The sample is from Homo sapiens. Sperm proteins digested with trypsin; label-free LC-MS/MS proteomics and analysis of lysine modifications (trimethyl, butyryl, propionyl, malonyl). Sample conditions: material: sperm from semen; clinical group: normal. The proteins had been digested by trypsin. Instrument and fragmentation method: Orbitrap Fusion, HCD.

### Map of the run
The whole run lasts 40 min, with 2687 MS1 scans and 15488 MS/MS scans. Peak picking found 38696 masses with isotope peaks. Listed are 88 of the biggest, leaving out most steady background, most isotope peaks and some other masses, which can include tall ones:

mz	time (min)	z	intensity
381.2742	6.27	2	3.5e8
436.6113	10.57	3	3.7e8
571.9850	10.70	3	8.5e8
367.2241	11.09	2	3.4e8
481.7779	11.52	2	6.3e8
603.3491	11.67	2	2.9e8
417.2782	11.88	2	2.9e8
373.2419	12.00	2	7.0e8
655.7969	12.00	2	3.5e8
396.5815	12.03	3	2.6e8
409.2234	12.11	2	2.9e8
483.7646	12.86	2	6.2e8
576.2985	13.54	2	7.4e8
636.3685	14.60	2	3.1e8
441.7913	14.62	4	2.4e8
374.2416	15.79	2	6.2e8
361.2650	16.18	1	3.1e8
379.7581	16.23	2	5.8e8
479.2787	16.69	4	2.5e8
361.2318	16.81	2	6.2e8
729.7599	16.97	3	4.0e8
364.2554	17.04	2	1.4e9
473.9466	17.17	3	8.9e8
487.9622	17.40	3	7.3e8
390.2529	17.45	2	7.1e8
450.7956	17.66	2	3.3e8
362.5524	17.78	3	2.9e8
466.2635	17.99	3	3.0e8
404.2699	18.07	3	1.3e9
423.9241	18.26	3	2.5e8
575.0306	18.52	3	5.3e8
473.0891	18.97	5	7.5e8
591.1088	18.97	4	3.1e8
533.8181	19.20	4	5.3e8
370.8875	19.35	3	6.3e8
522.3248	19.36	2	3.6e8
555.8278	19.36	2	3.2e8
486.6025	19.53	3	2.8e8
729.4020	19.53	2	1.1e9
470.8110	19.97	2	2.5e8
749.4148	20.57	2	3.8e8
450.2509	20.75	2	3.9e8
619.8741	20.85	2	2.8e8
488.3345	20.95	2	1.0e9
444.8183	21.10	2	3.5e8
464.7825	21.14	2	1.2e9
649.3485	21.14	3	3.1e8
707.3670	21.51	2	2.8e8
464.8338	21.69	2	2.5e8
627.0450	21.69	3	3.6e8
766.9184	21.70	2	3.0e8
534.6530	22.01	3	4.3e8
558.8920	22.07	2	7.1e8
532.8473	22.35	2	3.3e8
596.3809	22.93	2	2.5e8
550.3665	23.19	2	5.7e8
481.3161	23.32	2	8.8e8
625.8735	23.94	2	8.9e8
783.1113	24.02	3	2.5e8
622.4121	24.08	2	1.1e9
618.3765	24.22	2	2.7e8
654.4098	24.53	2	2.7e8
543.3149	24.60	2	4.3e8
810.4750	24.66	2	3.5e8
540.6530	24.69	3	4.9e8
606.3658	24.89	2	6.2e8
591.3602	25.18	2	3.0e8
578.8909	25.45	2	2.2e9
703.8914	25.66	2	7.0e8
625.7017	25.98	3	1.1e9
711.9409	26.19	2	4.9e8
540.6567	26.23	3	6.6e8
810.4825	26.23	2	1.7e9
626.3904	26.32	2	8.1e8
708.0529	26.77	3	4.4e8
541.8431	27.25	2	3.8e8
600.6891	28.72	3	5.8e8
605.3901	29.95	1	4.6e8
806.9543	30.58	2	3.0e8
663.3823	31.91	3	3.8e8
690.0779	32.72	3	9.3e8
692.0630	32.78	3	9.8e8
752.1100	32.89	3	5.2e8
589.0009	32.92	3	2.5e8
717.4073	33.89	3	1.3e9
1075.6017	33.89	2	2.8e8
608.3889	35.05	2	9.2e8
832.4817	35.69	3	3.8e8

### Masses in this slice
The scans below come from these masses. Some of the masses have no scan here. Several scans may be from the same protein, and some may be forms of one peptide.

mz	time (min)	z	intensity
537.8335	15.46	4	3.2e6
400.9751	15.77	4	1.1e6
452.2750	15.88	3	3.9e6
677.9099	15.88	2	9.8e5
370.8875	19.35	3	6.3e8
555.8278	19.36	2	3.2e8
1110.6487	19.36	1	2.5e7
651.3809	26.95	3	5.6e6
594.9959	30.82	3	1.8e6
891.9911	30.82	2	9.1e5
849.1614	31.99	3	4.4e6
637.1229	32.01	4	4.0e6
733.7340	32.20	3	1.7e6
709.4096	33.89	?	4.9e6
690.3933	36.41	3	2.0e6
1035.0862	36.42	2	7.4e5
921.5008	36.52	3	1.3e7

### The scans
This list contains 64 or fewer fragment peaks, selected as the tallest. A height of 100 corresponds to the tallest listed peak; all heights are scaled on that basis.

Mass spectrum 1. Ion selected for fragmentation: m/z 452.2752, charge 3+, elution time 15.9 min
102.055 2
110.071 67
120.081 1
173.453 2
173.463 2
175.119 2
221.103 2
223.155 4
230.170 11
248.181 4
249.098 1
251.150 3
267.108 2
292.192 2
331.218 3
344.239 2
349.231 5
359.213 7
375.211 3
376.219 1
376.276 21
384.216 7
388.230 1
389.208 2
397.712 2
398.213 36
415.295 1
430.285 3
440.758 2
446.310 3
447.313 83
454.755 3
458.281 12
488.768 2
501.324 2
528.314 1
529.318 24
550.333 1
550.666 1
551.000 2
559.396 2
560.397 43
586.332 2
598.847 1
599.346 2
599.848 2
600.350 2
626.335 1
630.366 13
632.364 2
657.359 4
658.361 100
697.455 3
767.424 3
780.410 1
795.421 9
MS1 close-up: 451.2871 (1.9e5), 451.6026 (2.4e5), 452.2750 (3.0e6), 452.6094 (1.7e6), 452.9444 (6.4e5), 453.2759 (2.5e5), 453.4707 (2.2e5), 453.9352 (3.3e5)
Matched peaks: 376.276 = y1, 447.313 = y2, 560.397 = y3, 697.455 = y4, 349.231 = y4 2+, 359.213 = b1, 458.281 = b2, 529.318 = b3, 658.361 = b4, 795.421 = b5, 398.213 = b5 2+, 454.755 = b6 2+, 440.758 = y6-NH3 2+, 389.208 = b5-H2O 2+, 331.218 = a1, 430.285 = a2, 501.324 = a3, 630.366 = a4, 767.424 = a5, 223.155 = internal-HL-CO, 249.098 = internal-EH-H2O, 251.150 = internal-HL, 267.108 = internal-EH, 102.055 = imm E, 110.071 = imm H, 230.170 = tag ion
Best hit: (tmt)-EVAEHLAK(tmt), confident, 99%
From: Transcription regulator protein BACH1 (BACH1, O14867)

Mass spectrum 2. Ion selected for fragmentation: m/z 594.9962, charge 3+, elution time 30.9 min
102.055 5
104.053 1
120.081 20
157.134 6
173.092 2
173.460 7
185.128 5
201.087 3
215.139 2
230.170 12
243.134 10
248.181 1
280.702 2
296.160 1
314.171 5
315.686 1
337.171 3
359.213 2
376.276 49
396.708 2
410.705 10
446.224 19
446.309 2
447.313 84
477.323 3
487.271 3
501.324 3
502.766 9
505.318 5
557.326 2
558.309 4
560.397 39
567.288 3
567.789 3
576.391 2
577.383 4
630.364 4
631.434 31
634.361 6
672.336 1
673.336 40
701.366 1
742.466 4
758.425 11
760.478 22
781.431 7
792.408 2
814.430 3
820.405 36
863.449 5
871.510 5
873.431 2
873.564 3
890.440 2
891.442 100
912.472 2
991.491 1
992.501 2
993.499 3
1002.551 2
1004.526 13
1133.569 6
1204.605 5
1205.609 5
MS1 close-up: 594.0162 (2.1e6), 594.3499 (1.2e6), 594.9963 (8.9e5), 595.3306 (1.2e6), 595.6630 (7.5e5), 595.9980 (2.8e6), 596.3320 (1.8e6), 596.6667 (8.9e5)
Matched peaks: 376.276 = y1, 505.318 = y2, 634.361 = y3, 781.431 = y4, 912.472 = y5, 501.324 = b3, 630.364 = b4, 758.425 = b5, 871.510 = b6, 1002.551 = b7, 102.055 = imm E, 104.053 = imm M, 120.081 = imm F, 230.170 = tag ion
Best hit: (tmt)-ATVEQLMFEEK(tmt), confident, 99%
From: Rab GTPase-binding effector protein 1 (RABEP1, Q15276)

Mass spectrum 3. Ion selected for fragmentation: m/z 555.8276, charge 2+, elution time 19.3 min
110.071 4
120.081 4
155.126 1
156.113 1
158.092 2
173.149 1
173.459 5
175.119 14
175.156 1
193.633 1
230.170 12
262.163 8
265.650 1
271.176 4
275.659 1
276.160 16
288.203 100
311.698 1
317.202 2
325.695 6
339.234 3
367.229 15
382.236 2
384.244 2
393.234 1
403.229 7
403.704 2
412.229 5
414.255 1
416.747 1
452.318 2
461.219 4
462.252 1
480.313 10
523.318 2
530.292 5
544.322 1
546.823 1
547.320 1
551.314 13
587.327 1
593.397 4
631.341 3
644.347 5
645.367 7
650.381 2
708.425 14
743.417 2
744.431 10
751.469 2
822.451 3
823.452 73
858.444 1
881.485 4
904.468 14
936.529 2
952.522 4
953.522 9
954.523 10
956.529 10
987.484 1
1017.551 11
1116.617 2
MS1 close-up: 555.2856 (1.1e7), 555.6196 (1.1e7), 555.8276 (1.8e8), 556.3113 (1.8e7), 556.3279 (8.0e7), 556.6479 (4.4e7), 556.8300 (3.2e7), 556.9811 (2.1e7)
Matched peaks: 175.119 = y1, 288.203 = y2, 403.229 = y3, 631.341 = y5, 744.431 = y6, 367.229 = b1, 480.313 = b2, 593.397 = b3, 708.425 = b4, 823.452 = b5, 412.229 = b5 2+, 936.529 = b6, 158.092 = y1-NH3, 271.176 = y2-NH3, 339.234 = a1, 452.318 = a2, 546.823 = precursor-H2O 2+, 110.071 = imm H, 230.170 = tag ion, 547.320 = precursor-H2O 2+ M+1
Best hit: (tmt)-HILDDIR, confident, 99%
From: Sperm acrosome-associated protein 5 (SPACA5, Q96QH8)
Likely also present: (tmt)-YHFEDVGGVQGAR, charge 3, m/z 555.28; its peaks: 530.292 = b2, 587.327 = y6, 644.347 = y7, 743.417 = y8, 858.444 = y9, 987.484 = y10

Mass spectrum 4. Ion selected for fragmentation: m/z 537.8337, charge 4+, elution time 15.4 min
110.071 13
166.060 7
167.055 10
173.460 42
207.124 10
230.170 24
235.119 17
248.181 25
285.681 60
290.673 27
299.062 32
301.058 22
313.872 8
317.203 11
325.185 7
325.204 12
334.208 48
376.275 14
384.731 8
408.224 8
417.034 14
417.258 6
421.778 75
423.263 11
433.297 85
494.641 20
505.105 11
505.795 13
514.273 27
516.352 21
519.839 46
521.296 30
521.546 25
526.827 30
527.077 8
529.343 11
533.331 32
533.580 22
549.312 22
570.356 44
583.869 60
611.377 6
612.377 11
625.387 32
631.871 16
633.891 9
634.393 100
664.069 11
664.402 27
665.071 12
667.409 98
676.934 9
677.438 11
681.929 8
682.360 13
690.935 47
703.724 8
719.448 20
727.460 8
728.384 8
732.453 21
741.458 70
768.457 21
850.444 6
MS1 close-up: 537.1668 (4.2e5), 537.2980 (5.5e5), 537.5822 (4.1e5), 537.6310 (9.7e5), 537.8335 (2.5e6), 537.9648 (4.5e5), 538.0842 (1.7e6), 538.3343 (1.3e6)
Matched peaks: 376.275 = y1, 433.297 = y2, 570.356 = y3, 285.681 = y3 2+, 667.409 = y4, 334.208 = y4 2+, 768.457 = y5, 384.731 = y5 2+, 611.377 = y13 3+, 317.203 = b1, 421.778 = b4 2+, 519.839 = b6 2+, 583.869 = b7 2+, 634.393 = b8 2+, 690.935 = b9 2+, 741.458 = b10 2+, 625.387 = b8-H2O 2+, 681.929 = b9-H2O 2+, 732.453 = b10-H2O 2+, 533.331 = precursor-H2O 4+, 533.580 = precursor-NH3 4+, 207.124 = internal-PH-CO, 235.119 = internal-PH, 325.185 = internal-PVQ, 110.071 = imm H, 230.170 = tag ion
Best hit: (tmt)-SPAK(tmt)PVQTITPHGK(tmt), confident, 99%
From: Syntaxin-binding protein 5 (STXBP5, Q5T5C0)

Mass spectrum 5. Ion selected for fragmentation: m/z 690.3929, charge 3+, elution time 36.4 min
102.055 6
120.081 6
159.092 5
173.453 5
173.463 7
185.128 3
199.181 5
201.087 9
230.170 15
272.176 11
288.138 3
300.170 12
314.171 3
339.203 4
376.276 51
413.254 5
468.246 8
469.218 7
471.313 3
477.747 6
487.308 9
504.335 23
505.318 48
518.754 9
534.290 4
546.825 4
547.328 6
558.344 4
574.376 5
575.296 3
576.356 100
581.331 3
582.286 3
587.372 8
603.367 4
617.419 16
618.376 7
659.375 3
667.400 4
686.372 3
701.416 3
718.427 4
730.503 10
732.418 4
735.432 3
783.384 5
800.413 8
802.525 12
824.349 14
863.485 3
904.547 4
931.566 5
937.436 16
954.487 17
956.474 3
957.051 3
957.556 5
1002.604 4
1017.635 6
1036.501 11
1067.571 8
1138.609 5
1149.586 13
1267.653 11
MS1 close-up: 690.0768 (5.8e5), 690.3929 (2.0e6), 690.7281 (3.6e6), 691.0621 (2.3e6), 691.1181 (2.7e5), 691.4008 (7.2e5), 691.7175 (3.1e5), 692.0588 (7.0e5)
Matched peaks: 376.276 = y1, 505.318 = y2, 576.356 = y3, 802.525 = y5, 931.566 = y6, 1002.604 = y7, 558.344 = y8 2+, 300.170 = b2, 413.254 = b3, 686.372 = b5, 800.413 = b6, 954.487 = b8, 1067.571 = b9, 1138.609 = b10, 1267.653 = b11, 487.308 = y2-H2O, 783.384 = b6-NH3, 272.176 = a2, 185.128 = internal-LA, 201.087 = internal-AE, 314.171 = internal-LAE, 339.203 = internal-PGLA, 468.246 = internal-PGLAE, 581.331 = internal-PGLAEL, 102.055 = imm E, 159.092 = imm W, 230.170 = tag ion
Best hit: WLLLC(cam)NPGLAELIAEK(tmt), confident, 99%
From: Glycogen phosphorylase, liver form (PYGL, P06737)

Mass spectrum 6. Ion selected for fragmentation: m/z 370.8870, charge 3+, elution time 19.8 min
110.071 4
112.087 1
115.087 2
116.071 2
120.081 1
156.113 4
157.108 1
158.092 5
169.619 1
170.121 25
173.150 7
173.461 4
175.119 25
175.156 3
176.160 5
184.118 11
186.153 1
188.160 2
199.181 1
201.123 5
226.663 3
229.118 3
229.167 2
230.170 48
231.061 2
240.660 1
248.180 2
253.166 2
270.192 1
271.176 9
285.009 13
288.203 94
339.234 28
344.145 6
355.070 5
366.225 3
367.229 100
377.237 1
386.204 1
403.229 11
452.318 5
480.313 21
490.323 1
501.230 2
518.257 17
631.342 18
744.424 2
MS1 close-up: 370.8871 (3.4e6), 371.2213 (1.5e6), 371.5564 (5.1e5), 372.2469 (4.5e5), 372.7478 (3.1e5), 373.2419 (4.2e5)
Same neutral mass as scan 3, at another charge and at about the same time. Recurring here: that scan's b1, b2, y1, y2, y3, y5 and y6.
Matched peaks: 175.119 = y1, 288.203 = y2, 403.229 = y3, 518.257 = y4, 631.342 = y5, 744.424 = y6, 367.229 = b1, 184.118 = b1 2+, 480.313 = b2, 240.660 = b2 2+, 157.108 = y1-H2O, 158.092 = y1-NH3, 270.192 = y2-H2O, 271.176 = y2-NH3, 386.204 = y3-NH3, 501.230 = y4-NH3, 339.234 = a1, 452.318 = a2, 201.123 = internal-LD-CO, 229.118 = internal-LD, 231.061 = internal-DD, 344.145 = internal-LDD, 110.071 = imm H, 112.087 = imm R-NH3, 230.170 = tag ion
Best hit: (tmt)-HILDDIR, confident, 99%
From: Sperm acrosome-associated protein 5 (SPACA5, Q96QH8)

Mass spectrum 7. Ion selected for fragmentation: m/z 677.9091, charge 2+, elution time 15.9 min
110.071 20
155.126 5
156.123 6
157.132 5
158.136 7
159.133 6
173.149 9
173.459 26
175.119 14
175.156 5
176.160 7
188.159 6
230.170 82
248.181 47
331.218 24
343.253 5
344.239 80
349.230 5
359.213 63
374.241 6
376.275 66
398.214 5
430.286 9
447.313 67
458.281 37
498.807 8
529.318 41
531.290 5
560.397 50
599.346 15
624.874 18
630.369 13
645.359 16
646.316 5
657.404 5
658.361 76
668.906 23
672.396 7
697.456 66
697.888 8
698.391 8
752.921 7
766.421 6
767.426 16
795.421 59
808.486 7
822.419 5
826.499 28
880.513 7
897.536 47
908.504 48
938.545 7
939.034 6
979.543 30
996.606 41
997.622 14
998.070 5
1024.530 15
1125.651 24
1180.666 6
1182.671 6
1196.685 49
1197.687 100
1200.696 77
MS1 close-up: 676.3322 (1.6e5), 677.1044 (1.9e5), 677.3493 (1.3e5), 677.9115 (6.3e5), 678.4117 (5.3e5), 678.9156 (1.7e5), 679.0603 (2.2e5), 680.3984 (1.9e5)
Same neutral mass as scan 1, in a different charge state and at about the same time. Shared peaks include scan 1's b4, b5, b5 2+, y1, y2, y3, y4 and y4 2+.
Matched peaks: 376.275 = y1, 447.313 = y2, 560.397 = y3, 697.456 = y4, 349.230 = y4 2+, 826.499 = y5, 897.536 = y6, 996.606 = y7, 498.807 = y7 2+, 359.213 = b1, 458.281 = b2, 529.318 = b3, 658.361 = b4, 795.421 = b5, 398.214 = b5 2+, 908.504 = b6, 979.543 = b7, 808.486 = y5-H2O, 880.513 = y6-NH3, 331.218 = a1, 430.286 = a2, 630.369 = a4, 767.426 = a5, 668.906 = precursor-H2O 2+, 110.071 = imm H, 230.170 = tag ion
Best hit: (tmt)-EVAEHLAK(tmt), confident, 99%
From: Transcription regulator protein BACH1 (BACH1, O14867)

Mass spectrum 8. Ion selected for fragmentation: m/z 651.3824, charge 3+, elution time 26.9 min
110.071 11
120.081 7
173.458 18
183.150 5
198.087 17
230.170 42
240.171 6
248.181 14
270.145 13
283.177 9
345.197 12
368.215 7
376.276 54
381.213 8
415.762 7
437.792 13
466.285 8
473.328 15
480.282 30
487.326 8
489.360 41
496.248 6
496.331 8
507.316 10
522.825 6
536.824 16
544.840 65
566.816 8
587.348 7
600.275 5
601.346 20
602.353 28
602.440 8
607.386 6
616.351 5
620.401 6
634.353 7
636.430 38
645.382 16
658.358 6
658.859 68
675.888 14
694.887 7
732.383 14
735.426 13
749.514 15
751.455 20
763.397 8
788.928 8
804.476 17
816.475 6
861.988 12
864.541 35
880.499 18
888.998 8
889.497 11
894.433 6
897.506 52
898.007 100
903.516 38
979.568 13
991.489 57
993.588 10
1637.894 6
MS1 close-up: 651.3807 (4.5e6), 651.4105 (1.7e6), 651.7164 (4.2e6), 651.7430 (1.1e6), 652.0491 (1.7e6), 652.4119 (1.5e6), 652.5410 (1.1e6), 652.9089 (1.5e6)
Matched peaks: 376.276 = y1, 489.360 = y2, 636.430 = y3, 751.455 = y4, 880.499 = y5, 993.588 = y6, 804.476 = y9 2+, 345.197 = b1, 415.762 = b3 2+, 480.282 = b4 2+, 536.824 = b5 2+, 601.346 = b6 2+, 658.859 = b7 2+, 788.928 = b9 2+, 645.382 = precursor-H2O 3+, 120.081 = imm F, 230.170 = tag ion
Best hit: (tmt)-DK(tmt)QELEDFIK(tmt), confident, 99%
From: Rab GTPase-binding effector protein 1 (RABEP1, Q15276)

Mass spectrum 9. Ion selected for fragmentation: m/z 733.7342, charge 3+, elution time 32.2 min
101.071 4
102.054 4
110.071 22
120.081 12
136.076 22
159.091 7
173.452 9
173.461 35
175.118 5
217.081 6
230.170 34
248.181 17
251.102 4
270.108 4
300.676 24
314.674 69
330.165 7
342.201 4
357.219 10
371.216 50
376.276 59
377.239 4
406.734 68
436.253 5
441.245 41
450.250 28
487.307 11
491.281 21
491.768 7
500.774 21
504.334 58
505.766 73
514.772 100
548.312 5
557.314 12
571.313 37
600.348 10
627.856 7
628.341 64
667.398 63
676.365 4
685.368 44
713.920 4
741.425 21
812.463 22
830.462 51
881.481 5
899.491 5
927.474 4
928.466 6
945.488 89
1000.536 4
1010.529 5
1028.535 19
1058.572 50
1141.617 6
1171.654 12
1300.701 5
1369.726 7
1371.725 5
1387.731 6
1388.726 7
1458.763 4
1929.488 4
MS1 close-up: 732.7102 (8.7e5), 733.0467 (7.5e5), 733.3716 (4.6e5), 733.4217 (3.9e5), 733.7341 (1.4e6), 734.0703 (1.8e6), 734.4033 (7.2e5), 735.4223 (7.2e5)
Matched peaks: 376.276 = y1, 504.334 = y2, 667.398 = y3, 830.462 = y4, 945.488 = y5, 1058.572 = y6, 1171.654 = y7, 1300.701 = y8, 1387.731 = y9, 1458.763 = y10, 377.239 = b1, 491.281 = b3, 628.341 = b4, 314.674 = b4 2+, 741.425 = b5, 371.216 = b5 2+, 812.463 = b6, 406.734 = b6 2+, 899.491 = b7, 450.250 = b7 2+, 1028.535 = b8, 514.772 = b8 2+, 1141.617 = b9, 571.313 = b9 2+, 627.856 = b10 2+, 1369.726 = b11, 685.368 = b11 2+, 487.307 = y2-NH3, 927.474 = y5-H2O, 928.466 = y5-NH3, 881.481 = b7-H2O, 441.245 = b7-H2O 2+, 1010.529 = b8-H2O, 505.766 = b8-H2O 2+, 676.365 = b11-H2O 2+, 600.348 = a4, 1000.536 = a8, 217.081 = internal-SE, 330.165 = internal-SEI, 342.201 = internal-ILD, 101.071 = imm Q, 102.054 = imm E, 110.071 = imm H, 120.081 = imm F, 136.076 = imm Y, 230.170 = tag ion, 1388.726 = y9 M+1
Best hit: (tmt)-FGGHLASEILDYYQK(tmt), confident, 99%
From: Cilia- and flagella-associated protein 43 (CFAP43, Q8NDM7)

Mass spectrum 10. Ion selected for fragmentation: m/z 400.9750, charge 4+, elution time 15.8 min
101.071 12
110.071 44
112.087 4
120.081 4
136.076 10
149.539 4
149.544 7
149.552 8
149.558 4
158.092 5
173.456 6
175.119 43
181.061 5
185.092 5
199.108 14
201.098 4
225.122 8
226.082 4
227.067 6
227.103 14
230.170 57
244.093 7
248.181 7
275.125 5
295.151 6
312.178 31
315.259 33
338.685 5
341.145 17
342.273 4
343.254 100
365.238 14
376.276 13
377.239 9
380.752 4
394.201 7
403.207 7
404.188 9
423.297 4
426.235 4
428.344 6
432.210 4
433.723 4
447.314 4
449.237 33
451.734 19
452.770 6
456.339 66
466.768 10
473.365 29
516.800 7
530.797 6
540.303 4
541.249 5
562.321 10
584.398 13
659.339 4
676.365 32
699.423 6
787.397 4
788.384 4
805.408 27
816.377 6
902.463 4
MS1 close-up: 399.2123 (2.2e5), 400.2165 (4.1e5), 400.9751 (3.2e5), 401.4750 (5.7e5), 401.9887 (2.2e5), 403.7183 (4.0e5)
Matched peaks: 175.119 = y1, 312.178 = y2, 449.237 = y3, 225.122 = y3 2+, 562.321 = y4, 676.365 = y5, 338.685 = y5 2+, 805.408 = y6, 403.207 = y6 2+, 902.463 = y7, 451.734 = y7 2+, 343.254 = b1, 456.339 = b2, 584.398 = b3, 699.423 = b4, 158.092 = y1-NH3, 295.151 = y2-NH3, 432.210 = y3-NH3, 659.339 = y5-NH3, 787.397 = y6-H2O, 788.384 = y6-NH3, 394.201 = y6-H2O 2+, 315.259 = a1, 428.344 = a2, 199.108 = internal-PE-CO, 227.103 = internal-PE, 244.093 = internal-QD, 275.125 = internal-HH, 341.145 = internal-QDP, 101.071 = imm Q, 110.071 = imm H, 112.087 = imm R-NH3, 230.170 = tag ion
Best hit: (tmt)-ILQDPENIHHR, confident, 99%
From: Isoform 5 of IQ domain-containing protein H (IQCH, Q86VS3-5)

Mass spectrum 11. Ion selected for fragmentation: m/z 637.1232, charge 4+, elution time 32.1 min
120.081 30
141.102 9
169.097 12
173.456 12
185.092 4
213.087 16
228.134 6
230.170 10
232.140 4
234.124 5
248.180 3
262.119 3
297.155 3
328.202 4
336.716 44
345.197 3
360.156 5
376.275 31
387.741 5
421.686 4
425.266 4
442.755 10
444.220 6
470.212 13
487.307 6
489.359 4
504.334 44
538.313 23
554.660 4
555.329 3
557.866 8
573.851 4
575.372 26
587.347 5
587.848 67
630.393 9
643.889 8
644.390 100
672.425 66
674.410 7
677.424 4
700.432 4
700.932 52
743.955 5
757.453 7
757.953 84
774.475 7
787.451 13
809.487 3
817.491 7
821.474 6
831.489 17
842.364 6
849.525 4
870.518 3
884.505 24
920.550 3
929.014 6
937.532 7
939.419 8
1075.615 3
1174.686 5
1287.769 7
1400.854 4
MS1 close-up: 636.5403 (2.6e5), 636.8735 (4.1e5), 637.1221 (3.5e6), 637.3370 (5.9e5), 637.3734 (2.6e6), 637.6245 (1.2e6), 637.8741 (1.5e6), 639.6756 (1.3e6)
Matched peaks: 376.275 = y1, 504.334 = y2, 575.372 = y3, 672.425 = y4, 336.716 = y4 2+, 787.451 = y5, 884.505 = y6, 442.755 = y6 2+, 345.197 = b1, 849.525 = b3, 425.266 = b3 2+, 1075.615 = b5, 538.313 = b5 2+, 1174.686 = b6, 587.848 = b6 2+, 1287.769 = b7, 644.390 = b7 2+, 1400.854 = b8, 700.932 = b8 2+, 757.953 = b9 2+, 831.489 = b10 2+, 937.532 = b12 2+, 487.307 = y2-NH3, 328.202 = y4-NH3 2+, 929.014 = b12-NH3 2+, 141.102 = internal-PA-CO, 169.097 = internal-PA, 185.092 = internal-PD-CO, 213.087 = internal-PD, 228.134 = internal-IN, 234.124 = internal-NF-CO, 262.119 = internal-NF, 297.155 = internal-PAQ, 360.156 = internal-FPD, 120.081 = imm F, 230.170 = tag ion
Best hit: (tmt)-DK(tmt)FPEVIINFPDPAQK(tmt), confident, 99%
From: Vigilin (HDLBP, Q00341)

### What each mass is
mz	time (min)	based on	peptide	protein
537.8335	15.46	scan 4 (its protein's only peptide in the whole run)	(tmt)-SPAK(tmt)PVQTITPHGK(tmt)	STXBP5 (rests on one peptide)
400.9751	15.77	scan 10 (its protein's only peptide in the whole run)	(tmt)-ILQDPENIHHR	IQCH (rests on one peptide)
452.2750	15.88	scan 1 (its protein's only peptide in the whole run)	(tmt)-EVAEHLAK(tmt)	BACH1 (rests on one peptide)
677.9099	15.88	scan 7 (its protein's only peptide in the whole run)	(tmt)-EVAEHLAK(tmt)	BACH1 (rests on one peptide)
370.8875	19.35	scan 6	(tmt)-HILDDIR	SPACA5
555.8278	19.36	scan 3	(tmt)-HILDDIR	SPACA5
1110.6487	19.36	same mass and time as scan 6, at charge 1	(tmt)-HILDDIR	SPACA5
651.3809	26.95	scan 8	(tmt)-DK(tmt)QELEDFIK(tmt)	RABEP1
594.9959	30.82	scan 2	(tmt)-ATVEQLMFEEK(tmt)	RABEP1
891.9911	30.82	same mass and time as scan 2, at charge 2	(tmt)-ATVEQLMFEEK(tmt)	RABEP1
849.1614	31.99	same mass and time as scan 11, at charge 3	(tmt)-DK(tmt)FPEVIINFPDPAQK(tmt)	HDLBP
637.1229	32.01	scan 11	(tmt)-DK(tmt)FPEVIINFPDPAQK(tmt)	HDLBP
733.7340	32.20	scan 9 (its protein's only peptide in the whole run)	(tmt)-FGGHLASEILDYYQK(tmt)	CFAP43 (rests on one peptide)
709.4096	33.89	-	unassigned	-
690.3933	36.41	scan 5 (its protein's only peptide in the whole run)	WLLLC(cam)NPGLAELIAEK(tmt)	PYGL (rests on one peptide)
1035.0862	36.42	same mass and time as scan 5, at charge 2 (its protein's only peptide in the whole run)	WLLLC(cam)NPGLAELIAEK(tmt)	PYGL (rests on one peptide)
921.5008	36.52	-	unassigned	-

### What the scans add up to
- Scans 2 and 8: 2 peptides of Rab GTPase-binding effector protein 1 (RABEP1, Q15276). These scans cover residues 577-586 and 791-801 of its 862 residues.